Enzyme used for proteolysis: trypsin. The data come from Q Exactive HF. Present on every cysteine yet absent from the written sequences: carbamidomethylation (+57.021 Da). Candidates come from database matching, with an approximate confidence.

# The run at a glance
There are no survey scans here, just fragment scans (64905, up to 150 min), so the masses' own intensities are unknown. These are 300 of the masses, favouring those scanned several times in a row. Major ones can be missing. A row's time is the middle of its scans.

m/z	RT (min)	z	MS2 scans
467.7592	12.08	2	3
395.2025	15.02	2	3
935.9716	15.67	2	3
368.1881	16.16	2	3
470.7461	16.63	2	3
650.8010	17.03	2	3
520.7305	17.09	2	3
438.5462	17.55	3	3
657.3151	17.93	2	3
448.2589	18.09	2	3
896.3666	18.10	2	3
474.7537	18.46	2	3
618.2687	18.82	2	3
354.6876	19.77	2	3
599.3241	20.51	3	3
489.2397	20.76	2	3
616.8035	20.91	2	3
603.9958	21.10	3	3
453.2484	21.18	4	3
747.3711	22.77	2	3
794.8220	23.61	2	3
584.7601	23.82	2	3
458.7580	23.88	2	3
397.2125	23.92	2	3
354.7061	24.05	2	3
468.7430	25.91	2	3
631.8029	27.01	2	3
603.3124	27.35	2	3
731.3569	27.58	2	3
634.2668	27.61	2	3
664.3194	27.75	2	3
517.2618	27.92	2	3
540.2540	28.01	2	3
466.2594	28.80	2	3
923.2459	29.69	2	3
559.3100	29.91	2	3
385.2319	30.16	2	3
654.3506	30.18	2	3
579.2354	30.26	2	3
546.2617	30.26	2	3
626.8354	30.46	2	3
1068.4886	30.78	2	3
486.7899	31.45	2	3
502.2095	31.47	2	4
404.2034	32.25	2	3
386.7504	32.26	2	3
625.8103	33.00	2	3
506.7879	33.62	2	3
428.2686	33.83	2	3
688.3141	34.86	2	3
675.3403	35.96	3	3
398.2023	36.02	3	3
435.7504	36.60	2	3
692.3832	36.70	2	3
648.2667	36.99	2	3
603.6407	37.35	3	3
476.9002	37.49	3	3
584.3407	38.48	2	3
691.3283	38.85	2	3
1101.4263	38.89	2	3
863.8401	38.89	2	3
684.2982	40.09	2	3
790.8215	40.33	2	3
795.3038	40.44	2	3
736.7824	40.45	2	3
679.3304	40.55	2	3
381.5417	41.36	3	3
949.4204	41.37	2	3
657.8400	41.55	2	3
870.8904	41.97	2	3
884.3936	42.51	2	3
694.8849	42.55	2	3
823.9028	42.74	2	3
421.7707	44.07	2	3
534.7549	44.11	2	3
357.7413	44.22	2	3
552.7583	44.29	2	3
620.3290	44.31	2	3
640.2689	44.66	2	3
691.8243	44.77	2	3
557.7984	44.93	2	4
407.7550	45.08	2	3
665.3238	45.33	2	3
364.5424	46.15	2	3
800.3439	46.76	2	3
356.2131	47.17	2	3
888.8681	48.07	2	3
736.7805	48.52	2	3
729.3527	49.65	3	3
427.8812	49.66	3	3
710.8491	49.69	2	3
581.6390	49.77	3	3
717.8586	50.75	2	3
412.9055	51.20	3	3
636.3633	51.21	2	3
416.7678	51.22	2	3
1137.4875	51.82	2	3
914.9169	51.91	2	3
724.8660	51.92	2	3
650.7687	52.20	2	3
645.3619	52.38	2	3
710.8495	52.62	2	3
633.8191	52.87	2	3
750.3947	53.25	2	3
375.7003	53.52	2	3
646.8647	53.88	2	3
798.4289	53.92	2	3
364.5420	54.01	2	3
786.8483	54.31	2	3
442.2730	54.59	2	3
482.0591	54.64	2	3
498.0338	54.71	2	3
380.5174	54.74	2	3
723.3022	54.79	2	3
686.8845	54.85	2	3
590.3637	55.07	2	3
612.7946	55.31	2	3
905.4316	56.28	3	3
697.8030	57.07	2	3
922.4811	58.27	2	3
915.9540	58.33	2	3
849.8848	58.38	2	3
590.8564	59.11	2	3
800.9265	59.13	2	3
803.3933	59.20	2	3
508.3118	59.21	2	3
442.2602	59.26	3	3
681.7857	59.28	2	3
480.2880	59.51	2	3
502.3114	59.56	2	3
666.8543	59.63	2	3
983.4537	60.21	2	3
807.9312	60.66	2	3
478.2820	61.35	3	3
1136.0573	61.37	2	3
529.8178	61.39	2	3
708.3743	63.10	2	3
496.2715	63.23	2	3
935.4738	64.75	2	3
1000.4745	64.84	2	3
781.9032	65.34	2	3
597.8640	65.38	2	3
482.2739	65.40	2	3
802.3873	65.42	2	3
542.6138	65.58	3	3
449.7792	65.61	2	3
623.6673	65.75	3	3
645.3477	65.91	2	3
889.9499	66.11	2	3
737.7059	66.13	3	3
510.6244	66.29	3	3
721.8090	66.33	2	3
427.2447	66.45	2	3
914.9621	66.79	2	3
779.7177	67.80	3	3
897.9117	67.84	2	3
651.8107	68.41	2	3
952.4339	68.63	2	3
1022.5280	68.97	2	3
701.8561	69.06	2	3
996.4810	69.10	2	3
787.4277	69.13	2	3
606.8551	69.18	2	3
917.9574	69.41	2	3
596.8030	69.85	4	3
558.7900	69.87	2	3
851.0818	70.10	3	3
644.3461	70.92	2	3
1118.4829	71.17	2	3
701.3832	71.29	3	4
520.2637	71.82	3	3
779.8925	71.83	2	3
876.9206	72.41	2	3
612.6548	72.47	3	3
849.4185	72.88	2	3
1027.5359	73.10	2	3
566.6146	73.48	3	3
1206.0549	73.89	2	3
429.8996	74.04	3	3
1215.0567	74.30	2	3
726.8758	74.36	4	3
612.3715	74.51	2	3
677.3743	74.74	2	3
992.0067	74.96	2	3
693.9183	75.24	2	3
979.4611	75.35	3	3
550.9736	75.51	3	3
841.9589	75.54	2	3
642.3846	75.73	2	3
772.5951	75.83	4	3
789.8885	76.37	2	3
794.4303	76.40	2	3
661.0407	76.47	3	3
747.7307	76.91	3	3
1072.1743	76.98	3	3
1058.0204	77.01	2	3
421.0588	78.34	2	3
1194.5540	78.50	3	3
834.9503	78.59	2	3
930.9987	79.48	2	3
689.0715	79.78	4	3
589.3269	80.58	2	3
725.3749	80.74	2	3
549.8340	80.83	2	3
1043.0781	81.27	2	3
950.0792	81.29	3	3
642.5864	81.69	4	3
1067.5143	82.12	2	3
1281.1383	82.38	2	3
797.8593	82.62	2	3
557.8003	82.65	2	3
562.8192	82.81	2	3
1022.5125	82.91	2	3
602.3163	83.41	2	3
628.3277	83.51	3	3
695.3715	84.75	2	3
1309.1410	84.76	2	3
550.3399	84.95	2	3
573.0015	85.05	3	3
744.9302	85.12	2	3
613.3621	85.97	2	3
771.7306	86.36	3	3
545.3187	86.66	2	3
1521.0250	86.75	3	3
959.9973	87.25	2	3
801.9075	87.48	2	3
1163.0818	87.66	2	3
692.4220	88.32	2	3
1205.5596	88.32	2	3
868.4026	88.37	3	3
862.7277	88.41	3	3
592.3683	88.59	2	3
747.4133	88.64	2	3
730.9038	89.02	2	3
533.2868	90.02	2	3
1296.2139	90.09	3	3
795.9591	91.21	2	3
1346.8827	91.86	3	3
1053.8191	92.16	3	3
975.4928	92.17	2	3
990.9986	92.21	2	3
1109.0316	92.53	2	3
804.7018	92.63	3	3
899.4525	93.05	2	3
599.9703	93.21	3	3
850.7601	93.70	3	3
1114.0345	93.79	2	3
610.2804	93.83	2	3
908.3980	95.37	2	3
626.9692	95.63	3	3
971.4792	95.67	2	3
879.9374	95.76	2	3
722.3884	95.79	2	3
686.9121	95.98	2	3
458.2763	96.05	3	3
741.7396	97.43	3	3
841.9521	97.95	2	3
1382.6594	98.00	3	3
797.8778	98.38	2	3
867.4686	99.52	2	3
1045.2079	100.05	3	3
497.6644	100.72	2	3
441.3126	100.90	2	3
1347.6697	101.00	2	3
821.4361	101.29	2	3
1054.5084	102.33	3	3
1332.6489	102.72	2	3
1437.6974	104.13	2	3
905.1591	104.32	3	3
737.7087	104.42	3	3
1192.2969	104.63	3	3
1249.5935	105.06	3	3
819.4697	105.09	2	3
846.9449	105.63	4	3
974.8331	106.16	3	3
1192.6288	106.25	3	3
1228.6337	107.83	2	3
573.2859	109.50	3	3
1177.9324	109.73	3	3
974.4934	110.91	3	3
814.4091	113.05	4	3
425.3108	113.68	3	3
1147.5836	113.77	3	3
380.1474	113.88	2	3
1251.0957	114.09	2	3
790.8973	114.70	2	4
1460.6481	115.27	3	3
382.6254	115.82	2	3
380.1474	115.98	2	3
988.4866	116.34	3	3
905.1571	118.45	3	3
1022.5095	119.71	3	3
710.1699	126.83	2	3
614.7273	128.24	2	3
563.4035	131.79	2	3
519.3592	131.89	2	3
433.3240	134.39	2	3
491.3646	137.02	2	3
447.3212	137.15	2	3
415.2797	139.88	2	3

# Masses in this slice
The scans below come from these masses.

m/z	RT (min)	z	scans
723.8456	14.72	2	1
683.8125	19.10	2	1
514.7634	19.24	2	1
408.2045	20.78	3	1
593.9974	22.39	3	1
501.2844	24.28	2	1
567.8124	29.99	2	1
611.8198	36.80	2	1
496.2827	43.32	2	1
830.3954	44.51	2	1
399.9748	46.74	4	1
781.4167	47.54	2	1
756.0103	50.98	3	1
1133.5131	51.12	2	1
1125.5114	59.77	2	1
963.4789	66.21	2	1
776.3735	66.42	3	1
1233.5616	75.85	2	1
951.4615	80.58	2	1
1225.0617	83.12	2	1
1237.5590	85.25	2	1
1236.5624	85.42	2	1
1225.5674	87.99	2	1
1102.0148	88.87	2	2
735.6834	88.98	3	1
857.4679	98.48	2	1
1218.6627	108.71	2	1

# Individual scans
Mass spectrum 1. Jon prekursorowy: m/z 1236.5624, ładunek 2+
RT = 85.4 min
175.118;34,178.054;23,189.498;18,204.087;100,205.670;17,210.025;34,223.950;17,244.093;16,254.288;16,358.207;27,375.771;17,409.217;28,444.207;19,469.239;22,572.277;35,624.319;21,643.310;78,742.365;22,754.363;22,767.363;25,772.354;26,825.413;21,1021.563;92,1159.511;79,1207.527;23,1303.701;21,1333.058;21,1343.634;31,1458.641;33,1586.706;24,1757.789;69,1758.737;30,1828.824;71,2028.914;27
What each peak is:
* 175.12 = y_1
* 409.22 = y_3
* 572.28 = y_4
* 643.31 = y_5
* 1159.51 = y_9
* 1343.63 = y_11
* 1458.64 = y_12
* 1586.71 = y_13
* 1757.79 = y_15
* 1828.82 = y_16
* 2028.91 = y_18
* 444.21 = b_5
* 772.35 = b_9
* 754.36 = y_6-H2O
* 244.09 = internal-QD
Peptide call: DVSAAAEAGNQDAINCLEAYAYR
Estimated confidence: 99%

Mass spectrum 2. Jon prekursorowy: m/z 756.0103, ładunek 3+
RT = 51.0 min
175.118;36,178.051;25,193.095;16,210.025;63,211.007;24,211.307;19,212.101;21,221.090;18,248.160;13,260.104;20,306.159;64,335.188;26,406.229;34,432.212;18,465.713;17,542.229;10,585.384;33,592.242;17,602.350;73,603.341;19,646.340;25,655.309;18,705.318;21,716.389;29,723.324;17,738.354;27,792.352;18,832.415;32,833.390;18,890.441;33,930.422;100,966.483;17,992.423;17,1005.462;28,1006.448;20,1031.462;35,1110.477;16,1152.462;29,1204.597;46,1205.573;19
What each peak is:
* 175.12 = y_1
* 432.21 = y_3
* 646.34 = y_5
* 832.42 = y_7
* 992.42 = y_8
* 1152.46 = y_9
* 542.23 = b_5
* 655.31 = b_6
* 966.48 = b_9
* 738.35 = b_7-H2O
Peptide call: AFEHGITPIM(+15.99)CCGETLEQR as its M+1 isotope
Estimated confidence: 90%

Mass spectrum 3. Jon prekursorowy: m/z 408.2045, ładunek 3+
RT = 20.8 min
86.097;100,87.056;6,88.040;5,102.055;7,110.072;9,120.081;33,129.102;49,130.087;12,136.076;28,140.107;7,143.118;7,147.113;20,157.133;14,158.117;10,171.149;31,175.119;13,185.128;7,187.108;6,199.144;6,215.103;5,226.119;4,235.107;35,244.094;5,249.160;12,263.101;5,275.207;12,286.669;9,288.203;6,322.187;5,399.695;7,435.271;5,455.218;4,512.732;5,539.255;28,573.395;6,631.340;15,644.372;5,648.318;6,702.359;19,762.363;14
What each peak is:
* 147.11 = y_1
* 275.21 = y_2
* 648.32 = y_5
* 762.36 = y_6
* 455.22 = y_7(2+)
* 512.73 = y_8(2+)
* 199.14 = b_2
* 129.10 = y_1-H2O
* 130.09 = y_1-NH3
* 187.11 = y_3-NH3(2+)
* 171.15 = a_2
* 87.06 = N immonium
* 88.04 = D immonium
* 102.06 = E immonium
* 120.08 = F immonium
Peptide call: VVDFNEEDKK
Estimated confidence: 99%

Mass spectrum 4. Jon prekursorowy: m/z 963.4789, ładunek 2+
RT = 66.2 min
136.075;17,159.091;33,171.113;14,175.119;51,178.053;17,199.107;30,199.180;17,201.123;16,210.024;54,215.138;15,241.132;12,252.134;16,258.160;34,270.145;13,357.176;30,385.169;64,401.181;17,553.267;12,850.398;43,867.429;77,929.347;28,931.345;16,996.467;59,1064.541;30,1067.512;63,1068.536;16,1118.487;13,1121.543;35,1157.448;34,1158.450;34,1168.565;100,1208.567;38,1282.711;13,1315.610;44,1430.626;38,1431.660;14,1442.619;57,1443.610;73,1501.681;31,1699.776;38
What each peak is:
* 175.12 = y_1
* 553.27 = y_5
* 867.43 = y_9
* 996.47 = y_10
* 1067.51 = y_11
* 1168.57 = y_12
* 1315.61 = y_13
* 1430.63 = y_14
* 1501.68 = y_15
* 1699.78 = y_17
* 850.40 = y_17(2+)
* 199.18 = a_2
* 171.11 = internal-PT-CO
* 199.11 = internal-PT
* 252.13 = internal-PTA-H2O
* 270.15 = internal-PTA
* 385.17 = internal-PTAD
* 136.08 = Y immonium
Peptide call: ILPTADFTAEGTGVSGAYR
Estimated confidence: 90%

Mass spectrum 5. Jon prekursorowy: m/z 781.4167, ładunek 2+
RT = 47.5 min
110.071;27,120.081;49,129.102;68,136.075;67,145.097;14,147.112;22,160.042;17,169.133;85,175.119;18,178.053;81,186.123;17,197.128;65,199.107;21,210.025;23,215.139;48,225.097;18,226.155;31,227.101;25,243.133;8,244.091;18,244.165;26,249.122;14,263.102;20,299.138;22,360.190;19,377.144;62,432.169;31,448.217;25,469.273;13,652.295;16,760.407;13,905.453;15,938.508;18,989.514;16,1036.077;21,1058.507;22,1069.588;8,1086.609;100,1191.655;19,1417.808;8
What each peak is:
* 147.11 = y_1
* 1086.61 = y_10
* 263.10 = b_2
* 377.14 = b_3
* 129.10 = y_1-H2O
* 1069.59 = y_10-NH3
* 120.08 = F immonium
Peptide call: FDNVPLALDTSNKK
Estimated confidence: 70%

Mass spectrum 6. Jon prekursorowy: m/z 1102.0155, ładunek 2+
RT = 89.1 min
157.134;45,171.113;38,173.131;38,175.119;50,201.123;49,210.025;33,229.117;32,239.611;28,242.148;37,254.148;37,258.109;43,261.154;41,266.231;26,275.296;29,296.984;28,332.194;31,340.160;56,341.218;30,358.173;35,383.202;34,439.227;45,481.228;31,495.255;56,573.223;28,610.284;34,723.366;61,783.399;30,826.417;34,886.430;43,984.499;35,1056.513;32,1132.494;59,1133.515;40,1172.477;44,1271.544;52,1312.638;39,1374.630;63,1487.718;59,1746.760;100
What each peak is:
* 261.15 = y_2
* 332.19 = y_3
* 495.26 = y_4
* 610.28 = y_5
* 723.37 = y_6
* 886.43 = y_7
* 1132.49 = y_9
* 1374.63 = y_11
* 1487.72 = y_12
* 1746.76 = y_15
* 358.17 = b_5
* 340.16 = b_5-H2O
* 439.23 = b_6-H2O
* 201.12 = internal-TV
* 229.12 = internal-LD
Peptide call: AAGGTVGDSLLEMDYLDYANK
Estimated confidence: 99%

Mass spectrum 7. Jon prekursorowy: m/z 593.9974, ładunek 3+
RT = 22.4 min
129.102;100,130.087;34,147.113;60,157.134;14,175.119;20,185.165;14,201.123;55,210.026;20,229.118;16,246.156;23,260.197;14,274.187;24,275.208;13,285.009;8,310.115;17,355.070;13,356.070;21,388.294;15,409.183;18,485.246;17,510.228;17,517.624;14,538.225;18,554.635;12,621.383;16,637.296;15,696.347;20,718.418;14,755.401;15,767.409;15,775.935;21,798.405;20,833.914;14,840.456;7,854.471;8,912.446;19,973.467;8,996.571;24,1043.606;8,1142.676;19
What each peak is:
* 147.11 = y_1
* 275.21 = y_2
* 388.29 = y_3
* 1142.68 = y_10
* 621.38 = y_11(2+)
* 718.42 = y_13(2+)
* 775.94 = y_14(2+)
* 517.62 = y_14(3+)
* 840.46 = y_15(2+)
* 229.12 = b_2
* 538.23 = b_5
* 637.30 = b_6
* 696.35 = b_13(2+)
* 129.10 = y_1-H2O
* 130.09 = y_1-NH3
* 201.12 = a_2
* 510.23 = a_5
* 310.12 = internal-DGH
* 409.18 = internal-DGHV
Peptide call: VEDGHVVVTRPSDLKK as its M+1 isotope
Estimated confidence: 99%

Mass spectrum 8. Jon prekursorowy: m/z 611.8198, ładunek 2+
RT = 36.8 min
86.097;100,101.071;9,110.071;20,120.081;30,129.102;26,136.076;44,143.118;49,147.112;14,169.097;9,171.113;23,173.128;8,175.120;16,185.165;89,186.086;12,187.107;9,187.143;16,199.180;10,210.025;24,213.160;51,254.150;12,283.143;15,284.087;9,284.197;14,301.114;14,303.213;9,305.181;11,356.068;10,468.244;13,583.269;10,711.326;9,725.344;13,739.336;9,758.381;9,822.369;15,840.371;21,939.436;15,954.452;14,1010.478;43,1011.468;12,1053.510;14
What each peak is:
* 147.11 = y_1
* 305.18 = y_3
* 468.24 = y_4
* 583.27 = y_5
* 711.33 = y_6
* 840.37 = y_7
* 939.44 = y_8
* 1010.48 = y_9
* 213.16 = b_2
* 284.20 = b_3
* 129.10 = y_1-H2O
* 187.11 = y_2-NH3
* 822.37 = y_7-H2O
* 185.17 = a_2
* 143.12 = internal-VA-CO
* 171.11 = internal-VA
* 86.10 = L/I immonium
* 101.07 = Q immonium
* 136.08 = Y immonium
Peptide call: LVAVEQDYTGK
Estimated confidence: 99%

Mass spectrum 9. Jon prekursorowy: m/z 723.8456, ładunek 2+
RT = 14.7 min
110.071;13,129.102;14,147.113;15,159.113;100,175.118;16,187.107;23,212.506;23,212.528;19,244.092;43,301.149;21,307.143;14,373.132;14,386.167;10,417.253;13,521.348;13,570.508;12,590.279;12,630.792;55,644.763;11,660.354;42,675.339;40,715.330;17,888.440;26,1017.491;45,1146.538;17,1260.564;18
What each peak is:
* 147.11 = y_1
* 417.25 = y_3
* 675.34 = y_5
* 888.44 = y_7
* 1017.49 = y_8
* 1146.54 = y_9
* 1260.56 = y_10
* 630.79 = y_10(2+)
* 187.11 = b_2
* 301.15 = b_3
* 129.10 = y_1-H2O
* 159.11 = a_2
* 715.33 = precursor-NH3(2+)
* 244.09 = internal-NE
* 373.13 = internal-NEE
Peptide call: SVNEENVEENRK
Estimated confidence: 99%

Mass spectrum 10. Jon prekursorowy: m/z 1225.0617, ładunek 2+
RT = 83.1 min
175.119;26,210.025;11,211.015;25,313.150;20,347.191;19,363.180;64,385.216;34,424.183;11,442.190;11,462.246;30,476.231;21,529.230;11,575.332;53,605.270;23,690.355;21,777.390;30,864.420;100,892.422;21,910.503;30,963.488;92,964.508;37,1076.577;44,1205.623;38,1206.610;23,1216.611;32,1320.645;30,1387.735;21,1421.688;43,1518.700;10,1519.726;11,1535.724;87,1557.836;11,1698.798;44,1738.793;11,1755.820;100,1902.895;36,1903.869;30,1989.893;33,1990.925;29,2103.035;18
What each peak is:
* 175.12 = y_1
* 363.18 = y_3
* 462.25 = y_4
* 575.33 = y_5
* 690.36 = y_6
* 777.39 = y_7
* 864.42 = y_8
* 963.49 = y_9
* 1076.58 = y_10
* 1205.62 = y_11
* 1320.65 = y_12
* 1421.69 = y_13
* 1535.72 = y_14
* 1698.80 = y_15
* 1755.82 = y_16
* 1902.90 = y_17
* 1989.89 = y_18
* 1518.70 = y_14-NH3
* 1738.79 = y_16-NH3
* 313.15 = b_4-H2O
* 442.19 = b_5-H2O
* 529.23 = b_6-H2O
Peptide call: ASATESFGYNTDEIVSSDIVGMR
Estimated confidence: 99%

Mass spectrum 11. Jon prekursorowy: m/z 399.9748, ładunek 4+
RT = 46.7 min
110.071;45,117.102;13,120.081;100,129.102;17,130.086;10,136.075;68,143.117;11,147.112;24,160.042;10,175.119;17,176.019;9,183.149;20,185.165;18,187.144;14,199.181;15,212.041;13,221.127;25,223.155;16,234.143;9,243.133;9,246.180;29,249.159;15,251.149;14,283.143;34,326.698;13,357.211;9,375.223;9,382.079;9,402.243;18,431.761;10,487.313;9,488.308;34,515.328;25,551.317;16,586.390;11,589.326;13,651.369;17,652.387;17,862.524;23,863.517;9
What each peak is:
* 175.12 = y_1
* 402.24 = y_3
* 515.33 = y_4
* 652.39 = y_5
* 326.70 = y_5(2+)
* 862.52 = y_7
* 431.76 = y_7(2+)
* 488.31 = y_8(2+)
* 110.07 = H immonium
Peptide call: VCPQHIPLHLLNR
Estimated confidence: 99%

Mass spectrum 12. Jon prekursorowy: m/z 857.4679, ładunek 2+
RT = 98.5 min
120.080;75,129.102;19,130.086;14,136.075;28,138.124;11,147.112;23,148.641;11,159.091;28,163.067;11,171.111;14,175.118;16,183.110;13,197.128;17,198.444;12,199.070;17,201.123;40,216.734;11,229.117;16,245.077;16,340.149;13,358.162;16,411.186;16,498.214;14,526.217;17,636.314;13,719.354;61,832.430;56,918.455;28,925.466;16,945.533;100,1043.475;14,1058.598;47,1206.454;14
What each peak is:
* 147.11 = y_1
* 719.35 = y_7
* 832.43 = y_8
* 945.53 = y_9
* 1058.60 = y_10
* 245.08 = b_2
* 358.16 = b_3
* 129.10 = y_1-H2O
* 130.09 = y_1-NH3
* 340.15 = b_3-H2O
* 411.19 = b_4-H2O
* 526.22 = b_5-NH3
* 171.11 = internal-IG
* 201.12 = internal-DL-CO
* 229.12 = internal-DL
Peptide call: EDLANLIIIGSEEAVK
Estimated confidence: 90%

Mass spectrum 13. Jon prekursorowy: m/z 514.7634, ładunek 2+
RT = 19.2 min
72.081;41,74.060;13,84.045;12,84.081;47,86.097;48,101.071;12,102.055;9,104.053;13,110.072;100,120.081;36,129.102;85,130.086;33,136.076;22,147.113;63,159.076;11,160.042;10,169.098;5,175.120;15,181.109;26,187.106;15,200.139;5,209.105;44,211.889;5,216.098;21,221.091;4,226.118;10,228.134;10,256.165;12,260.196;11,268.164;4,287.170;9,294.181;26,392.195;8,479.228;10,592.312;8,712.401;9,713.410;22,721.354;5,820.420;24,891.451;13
What each peak is:
* 147.11 = y_1
* 392.20 = y_4
* 479.23 = y_5
* 592.31 = y_6
* 721.35 = y_7
* 820.42 = y_8
* 891.45 = y_9
* 209.11 = b_2
* 129.10 = y_1-H2O
* 130.09 = y_1-NH3
* 181.11 = a_2
* 72.08 = V immonium
* 84.05 = E-H2O immonium
* 84.08 = K-NH3 immonium
* 86.10 = L/I immonium
* 102.06 = E immonium
* 104.05 = M immonium
* 110.07 = H immonium
Peptide call: HAVELSGGMK
Estimated confidence: 99%

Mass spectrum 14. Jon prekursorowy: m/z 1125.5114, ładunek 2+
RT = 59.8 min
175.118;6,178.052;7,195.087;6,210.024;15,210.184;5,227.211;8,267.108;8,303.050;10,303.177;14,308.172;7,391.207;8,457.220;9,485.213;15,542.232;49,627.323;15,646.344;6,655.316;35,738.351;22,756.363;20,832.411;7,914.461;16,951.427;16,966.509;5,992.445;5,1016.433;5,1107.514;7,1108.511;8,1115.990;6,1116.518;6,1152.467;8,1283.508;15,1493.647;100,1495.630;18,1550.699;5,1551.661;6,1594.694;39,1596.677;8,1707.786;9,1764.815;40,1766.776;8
What each peak is:
* 175.12 = y_1
* 303.18 = y_2
* 646.34 = y_5
* 832.41 = y_7
* 992.45 = y_8
* 1152.47 = y_9
* 1283.51 = y_10
* 1493.65 = y_12
* 1594.69 = y_13
* 1707.79 = y_14
* 1764.82 = y_15
* 951.43 = y_16(2+)
* 485.21 = b_4
* 542.23 = b_5
* 655.32 = b_6
* 756.36 = b_7
* 966.51 = b_9
* 738.35 = b_7-H2O
* 457.22 = a_4
* 627.32 = a_6
* 1115.99 = precursor-H2O(2+)
* 195.09 = internal-HG
* 267.11 = internal-EH
* 308.17 = internal-HGI
Peptide call: AFEHGITPIMCCGETLEQR as its M+1 isotope
Estimated confidence: 99%

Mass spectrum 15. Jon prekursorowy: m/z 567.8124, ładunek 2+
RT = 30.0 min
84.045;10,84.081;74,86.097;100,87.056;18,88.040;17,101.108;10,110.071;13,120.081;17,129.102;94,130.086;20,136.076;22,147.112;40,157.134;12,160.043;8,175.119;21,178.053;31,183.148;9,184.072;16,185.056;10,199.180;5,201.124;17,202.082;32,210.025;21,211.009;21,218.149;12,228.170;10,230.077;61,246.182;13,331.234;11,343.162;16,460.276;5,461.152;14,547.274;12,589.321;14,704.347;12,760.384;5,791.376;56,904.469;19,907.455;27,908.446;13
What each peak is:
* 147.11 = y_1
* 246.18 = y_2
* 547.27 = y_5
* 907.46 = y_8
* 228.17 = b_2
* 129.10 = y_1-H2O
* 130.09 = y_1-NH3
* 101.11 = a_1
* 84.05 = E-H2O immonium
* 84.08 = K-NH3 immonium
* 87.06 = N immonium
* 88.04 = D immonium
* 120.08 = F immonium
Peptide call: KVFNVGDEVK
Estimated confidence: 99%

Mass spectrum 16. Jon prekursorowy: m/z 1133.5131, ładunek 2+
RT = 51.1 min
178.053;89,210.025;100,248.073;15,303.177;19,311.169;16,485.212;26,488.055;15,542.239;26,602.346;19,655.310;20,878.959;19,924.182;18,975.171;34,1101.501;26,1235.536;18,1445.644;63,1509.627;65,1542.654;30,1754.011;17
What each peak is:
* 303.18 = y_2
* 1509.63 = y_12
* 485.21 = b_4
* 542.24 = b_5
* 655.31 = b_6
* 1445.64 = y_12-CH4SO
Peptide call: AFEHGITPIM(+15.99)CCGETLEQR as its M+1 isotope
Estimated confidence: 90%

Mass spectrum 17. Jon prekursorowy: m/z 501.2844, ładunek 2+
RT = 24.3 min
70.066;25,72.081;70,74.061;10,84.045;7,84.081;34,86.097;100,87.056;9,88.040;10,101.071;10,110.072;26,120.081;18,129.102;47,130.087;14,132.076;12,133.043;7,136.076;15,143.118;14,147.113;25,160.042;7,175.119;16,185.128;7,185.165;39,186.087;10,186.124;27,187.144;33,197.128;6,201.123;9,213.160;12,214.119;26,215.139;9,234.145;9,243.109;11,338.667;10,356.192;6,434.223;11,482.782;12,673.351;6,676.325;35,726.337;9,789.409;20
What each peak is:
* 147.11 = y_1
* 234.15 = y_2
* 434.22 = y_4
* 789.41 = y_7
* 213.16 = b_2
* 129.10 = y_1-H2O
* 130.09 = y_1-NH3
* 185.17 = a_2
* 356.19 = internal-LNQ
* 72.08 = V immonium
* 84.05 = E-H2O immonium
* 84.08 = K-NH3 immonium
* 86.10 = L/I immonium
* 87.06 = N immonium
* 101.07 = Q immonium
Peptide call: VLNQIAESK
Estimated confidence: 98%

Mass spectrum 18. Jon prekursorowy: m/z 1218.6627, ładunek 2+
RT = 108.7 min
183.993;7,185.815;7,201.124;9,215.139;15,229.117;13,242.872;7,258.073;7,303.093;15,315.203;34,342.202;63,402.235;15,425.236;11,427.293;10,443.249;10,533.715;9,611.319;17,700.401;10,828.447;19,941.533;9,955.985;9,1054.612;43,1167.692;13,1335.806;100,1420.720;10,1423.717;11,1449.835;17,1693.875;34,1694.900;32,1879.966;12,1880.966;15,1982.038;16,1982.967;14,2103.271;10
What each peak is:
* 315.20 = y_3
* 402.24 = y_4
* 700.40 = y_7
* 828.45 = y_8
* 941.53 = y_9
* 1054.61 = y_10
* 1167.69 = y_11
* 1335.81 = y_13
* 1449.84 = y_14
* 1879.97 = y_17
* 229.12 = b_2
* 342.20 = b_3
* 201.12 = a_2
* 215.14 = internal-IT
* 443.25 = internal-DIIT
* 1880.97 = y_17 13C
Peptide call: IDIITWDENPAILIQNALSPAK as its M+1 isotope
Estimated confidence: 90%

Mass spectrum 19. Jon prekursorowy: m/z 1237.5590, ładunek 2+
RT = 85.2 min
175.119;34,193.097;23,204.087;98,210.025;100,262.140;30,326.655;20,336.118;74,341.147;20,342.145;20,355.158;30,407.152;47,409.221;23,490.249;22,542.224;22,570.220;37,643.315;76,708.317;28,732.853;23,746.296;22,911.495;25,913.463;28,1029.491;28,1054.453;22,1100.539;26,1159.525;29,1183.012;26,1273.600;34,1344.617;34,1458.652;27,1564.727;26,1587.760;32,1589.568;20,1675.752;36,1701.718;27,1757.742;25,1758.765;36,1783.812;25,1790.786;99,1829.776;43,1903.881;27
What each peak is:
* 175.12 = y_1
* 409.22 = y_3
* 643.32 = y_5
* 1159.53 = y_9
* 1458.65 = y_12
* 1758.77 = y_15
* 1829.78 = y_16
* 1701.72 = b_17
* 355.16 = b_4-H2O
Peptide call: DVSAAAEAGN(+0.98)QDAINCLEAYAYR as its M+1 isotope
Estimated confidence: 30%
Runners-up: DVSAAAEAGNQDAIN(+0.98)CLEAYAYR as its M+1 isotope - 20%; DVSAAAEAGNQ(+0.98)DAINCLEAYAYR as its M+1 isotope - 10%

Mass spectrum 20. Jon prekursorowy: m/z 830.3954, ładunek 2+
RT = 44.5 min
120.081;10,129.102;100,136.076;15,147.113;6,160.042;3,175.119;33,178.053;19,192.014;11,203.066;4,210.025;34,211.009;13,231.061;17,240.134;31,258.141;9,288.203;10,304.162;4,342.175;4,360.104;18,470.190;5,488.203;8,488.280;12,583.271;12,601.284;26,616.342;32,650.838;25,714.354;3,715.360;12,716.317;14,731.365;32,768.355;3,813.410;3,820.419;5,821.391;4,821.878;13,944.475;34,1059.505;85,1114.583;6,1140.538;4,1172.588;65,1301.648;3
What each peak is:
* 175.12 = y_1
* 304.16 = y_2
* 488.28 = y_4
* 616.34 = y_5
* 731.37 = y_6
* 944.48 = y_8
* 1059.51 = y_9
* 1172.59 = y_10
* 650.84 = y_11(2+)
* 715.36 = y_12(2+)
* 231.06 = b_2
* 360.10 = b_3
* 488.20 = b_4
* 601.28 = b_5
* 716.32 = b_6
* 813.41 = y_7-NH3
* 470.19 = b_4-H2O
* 583.27 = b_5-H2O
* 203.07 = a_2
* 821.39 = precursor-H2O(2+)
* 821.88 = precursor-NH3(2+)
Peptide call: DDEKIDNVDQALER
Estimated confidence: 99%

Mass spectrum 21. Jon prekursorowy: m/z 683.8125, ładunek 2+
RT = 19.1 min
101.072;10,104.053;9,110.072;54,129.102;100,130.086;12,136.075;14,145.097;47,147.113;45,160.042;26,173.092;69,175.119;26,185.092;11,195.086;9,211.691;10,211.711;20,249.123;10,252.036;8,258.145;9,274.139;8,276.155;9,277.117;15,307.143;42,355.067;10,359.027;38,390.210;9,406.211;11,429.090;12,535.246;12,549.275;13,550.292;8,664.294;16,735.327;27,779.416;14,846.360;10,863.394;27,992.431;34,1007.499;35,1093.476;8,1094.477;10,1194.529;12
What each peak is:
* 147.11 = y_1
* 307.14 = y_2
* 406.21 = y_3
* 535.25 = y_4
* 664.29 = y_5
* 735.33 = y_6
* 863.39 = y_7
* 992.43 = y_8
* 1093.48 = y_9
* 1194.53 = y_10
* 173.09 = b_2
* 274.14 = b_3
* 129.10 = y_1-H2O
* 130.09 = y_1-NH3
* 846.36 = y_7-NH3
* 145.10 = a_2
* 101.07 = Q immonium
* 1094.48 = y_9 13C
Peptide call: TATTEQAEEVCK
Estimated confidence: 99%

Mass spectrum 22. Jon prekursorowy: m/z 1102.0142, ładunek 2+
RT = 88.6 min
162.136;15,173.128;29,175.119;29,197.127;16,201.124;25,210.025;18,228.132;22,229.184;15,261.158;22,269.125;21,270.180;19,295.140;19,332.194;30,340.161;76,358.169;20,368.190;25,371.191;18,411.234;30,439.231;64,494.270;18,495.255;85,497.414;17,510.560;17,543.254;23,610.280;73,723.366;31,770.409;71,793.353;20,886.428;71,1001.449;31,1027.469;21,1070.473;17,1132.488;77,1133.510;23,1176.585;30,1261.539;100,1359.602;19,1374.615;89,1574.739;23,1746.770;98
The same precursor as scan 6. Recurring here: that scan's y_3, y_4, y_5, y_6, y_7, y_9, y_11 and y_15.
What each peak is:
* 261.16 = y_2
* 332.19 = y_3
* 495.26 = y_4
* 610.28 = y_5
* 723.37 = y_6
* 886.43 = y_7
* 1001.45 = y_8
* 1132.49 = y_9
* 1261.54 = y_10
* 1374.62 = y_11
* 1574.74 = y_13
* 1746.77 = y_15
* 358.17 = b_5
* 340.16 = b_5-H2O
* 439.23 = b_6-H2O
* 173.13 = internal-TV-CO
* 201.12 = internal-TV
Peptide call: AAGGTVGDSLLEMDYLDYANK
Estimated confidence: 99%

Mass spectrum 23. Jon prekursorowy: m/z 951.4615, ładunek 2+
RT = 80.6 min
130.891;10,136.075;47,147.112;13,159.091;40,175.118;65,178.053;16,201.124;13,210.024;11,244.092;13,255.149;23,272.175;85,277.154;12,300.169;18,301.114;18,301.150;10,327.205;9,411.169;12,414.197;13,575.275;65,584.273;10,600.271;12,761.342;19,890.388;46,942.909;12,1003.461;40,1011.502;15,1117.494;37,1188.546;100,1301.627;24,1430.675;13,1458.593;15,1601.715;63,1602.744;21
What each peak is:
* 175.12 = y_1
* 575.28 = y_5
* 761.34 = y_7
* 890.39 = y_8
* 1003.46 = y_9
* 1117.49 = y_10
* 1188.55 = y_11
* 1301.63 = y_12
* 1601.72 = y_15
* 300.17 = b_2
* 600.27 = b_5
* 272.18 = a_2
* 244.09 = internal-DQ
* 301.11 = internal-GDQ
* 414.20 = internal-IGDQ
* 159.09 = W immonium
Peptide call: WIGDQIANLEADGEVDR as its M+1 isotope
Estimated confidence: 99%

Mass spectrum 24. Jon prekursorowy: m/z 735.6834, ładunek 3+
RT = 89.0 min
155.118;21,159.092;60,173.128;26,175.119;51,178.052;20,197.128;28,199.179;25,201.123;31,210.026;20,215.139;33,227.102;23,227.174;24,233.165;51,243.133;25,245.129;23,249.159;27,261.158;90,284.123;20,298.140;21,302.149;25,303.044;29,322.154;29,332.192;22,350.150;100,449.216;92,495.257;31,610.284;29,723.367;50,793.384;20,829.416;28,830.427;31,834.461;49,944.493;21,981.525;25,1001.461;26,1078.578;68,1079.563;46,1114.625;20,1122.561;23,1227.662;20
What each peak is:
* 261.16 = y_2
* 332.19 = y_3
* 495.26 = y_4
* 610.28 = y_5
* 723.37 = y_6
* 1001.46 = y_8
* 829.42 = b_10
Peptide call: AAGGTVGDSLLEMDYLDYANK as its M+2 isotope
Estimated confidence: 90%

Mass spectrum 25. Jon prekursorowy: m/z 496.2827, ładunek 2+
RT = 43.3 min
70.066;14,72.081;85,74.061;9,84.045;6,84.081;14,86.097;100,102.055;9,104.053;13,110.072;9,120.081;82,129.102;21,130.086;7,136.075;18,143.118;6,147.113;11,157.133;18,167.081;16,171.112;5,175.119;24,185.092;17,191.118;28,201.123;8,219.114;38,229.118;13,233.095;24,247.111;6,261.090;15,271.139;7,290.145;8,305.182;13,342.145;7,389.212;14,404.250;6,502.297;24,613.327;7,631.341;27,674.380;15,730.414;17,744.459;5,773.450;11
What each peak is:
* 147.11 = y_1
* 305.18 = y_3
* 404.25 = y_4
* 674.38 = y_7
* 773.45 = y_8
* 219.11 = b_2
* 129.10 = y_1-H2O
* 130.09 = y_1-NH3
* 191.12 = a_2
* 271.14 = internal-VGN
* 72.08 = V immonium
* 74.06 = T immonium
* 84.08 = K-NH3 immonium
* 120.08 = F immonium
Peptide call: FAVGNVVTGK
Estimated confidence: 90%

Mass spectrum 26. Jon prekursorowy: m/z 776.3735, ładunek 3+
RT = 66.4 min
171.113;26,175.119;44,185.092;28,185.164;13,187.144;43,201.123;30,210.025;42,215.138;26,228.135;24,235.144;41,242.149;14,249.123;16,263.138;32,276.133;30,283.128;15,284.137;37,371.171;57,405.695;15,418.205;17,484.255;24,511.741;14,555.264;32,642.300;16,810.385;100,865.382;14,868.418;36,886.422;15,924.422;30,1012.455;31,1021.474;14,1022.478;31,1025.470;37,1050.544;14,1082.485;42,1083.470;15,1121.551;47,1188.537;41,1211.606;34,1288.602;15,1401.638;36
What each peak is:
* 175.12 = y_1
* 418.21 = y_4
* 555.26 = y_5
* 642.30 = y_6
* 810.39 = y_8
* 405.70 = y_8(2+)
* 924.42 = y_9
* 1025.47 = y_10
* 1188.54 = y_11
* 1401.64 = y_14
* 886.42 = y_18(2+)
* 185.09 = b_2
* 371.17 = b_3
* 484.26 = b_4
* 171.11 = internal-LG
* 228.14 = internal-LGG
* 235.14 = internal-VY-CO
* 242.15 = internal-LAG
* 263.14 = internal-VY
* 284.14 = internal-PW
Peptide call: SPWLAGAELGGVYTNPASHGEGR as its M+1 isotope
Estimated confidence: 90%

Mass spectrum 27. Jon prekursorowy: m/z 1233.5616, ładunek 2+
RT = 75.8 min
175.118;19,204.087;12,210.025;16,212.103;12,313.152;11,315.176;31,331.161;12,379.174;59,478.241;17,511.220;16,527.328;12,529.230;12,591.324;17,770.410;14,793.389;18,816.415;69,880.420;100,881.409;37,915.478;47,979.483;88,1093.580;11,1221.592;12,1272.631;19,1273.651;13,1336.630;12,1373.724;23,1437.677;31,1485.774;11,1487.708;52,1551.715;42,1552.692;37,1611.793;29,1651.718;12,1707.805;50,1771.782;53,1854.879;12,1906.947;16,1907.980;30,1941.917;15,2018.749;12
What each peak is:
* 175.12 = y_1
* 379.17 = y_3
* 478.24 = y_4
* 591.32 = y_5
* 793.39 = y_7
* 880.42 = y_8
* 979.48 = y_9
* 1221.59 = y_11
* 1336.63 = y_12
* 1437.68 = y_13
* 1551.72 = y_14
* 1771.78 = y_16
* 331.16 = b_4
* 315.18 = y_3-CH4SO
* 527.33 = y_5-CH4SO
* 816.42 = y_8-CH4SO
* 915.48 = y_9-CH4SO
* 1272.63 = y_12-CH4SO
* 1707.81 = y_16-CH4SO
* 1854.88 = y_17-CH4SO
* 1941.92 = y_18-CH4SO
* 212.10 = b_3-H2O
* 313.15 = b_4-H2O
* 529.23 = b_6-H2O
Peptide call: ASATESFGYNTDEIVSSDIVGM(+15.99)R as its M+1 isotope
Estimated confidence: 99%

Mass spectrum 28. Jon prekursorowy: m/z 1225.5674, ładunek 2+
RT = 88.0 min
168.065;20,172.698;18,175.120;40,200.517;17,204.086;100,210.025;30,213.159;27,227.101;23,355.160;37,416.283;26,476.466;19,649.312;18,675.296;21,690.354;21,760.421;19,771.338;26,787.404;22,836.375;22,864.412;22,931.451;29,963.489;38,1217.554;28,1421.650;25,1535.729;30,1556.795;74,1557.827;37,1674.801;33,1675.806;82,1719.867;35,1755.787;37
What each peak is:
* 175.12 = y_1
* 690.35 = y_6
* 864.41 = y_8
* 963.49 = y_9
* 1535.73 = y_14
* 1755.79 = y_16
Peptide call: ASATESFGYNTDEIVSSDIVGMR as its M+1 isotope
Estimated confidence: 90%

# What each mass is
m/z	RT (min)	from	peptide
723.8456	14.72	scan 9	SVNEENVEENRK
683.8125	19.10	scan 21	TATTEQAEEVCK
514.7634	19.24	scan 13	HAVELSGGMK
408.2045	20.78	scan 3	VVDFNEEDKK
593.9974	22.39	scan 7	VEDGHVVVTRPSDLKK as its M+1 isotope
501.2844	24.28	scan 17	VLNQIAESK
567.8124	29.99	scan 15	KVFNVGDEVK
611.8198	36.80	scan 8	LVAVEQDYTGK
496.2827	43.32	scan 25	FAVGNVVTGK
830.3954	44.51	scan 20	DDEKIDNVDQALER
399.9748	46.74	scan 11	VCPQHIPLHLLNR
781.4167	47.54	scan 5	FDNVPLALDTSNKK (uncertain)
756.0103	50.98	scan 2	AFEHGITPIM(+15.99)CCGETLEQR as its M+1 isotope
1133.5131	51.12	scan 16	AFEHGITPIM(+15.99)CCGETLEQR as its M+1 isotope
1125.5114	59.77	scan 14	AFEHGITPIMCCGETLEQR as its M+1 isotope
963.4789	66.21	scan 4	ILPTADFTAEGTGVSGAYR
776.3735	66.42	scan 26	SPWLAGAELGGVYTNPASHGEGR as its M+1 isotope
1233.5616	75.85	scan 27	ASATESFGYNTDEIVSSDIVGM(+15.99)R as its M+1 isotope
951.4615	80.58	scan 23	WIGDQIANLEADGEVDR as its M+1 isotope
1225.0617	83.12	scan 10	ASATESFGYNTDEIVSSDIVGMR
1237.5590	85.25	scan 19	DVSAAAEAGN(+0.98)QDAINCLEAYAYR as its M+1 isotope (only a guess)
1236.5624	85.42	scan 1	DVSAAAEAGNQDAINCLEAYAYR
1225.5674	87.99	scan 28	ASATESFGYNTDEIVSSDIVGMR as its M+1 isotope
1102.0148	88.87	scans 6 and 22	AAGGTVGDSLLEMDYLDYANK
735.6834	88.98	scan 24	AAGGTVGDSLLEMDYLDYANK as its M+2 isotope
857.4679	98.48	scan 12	EDLANLIIIGSEEAVK
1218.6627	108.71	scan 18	IDIITWDENPAILIQNALSPAK as its M+1 isotope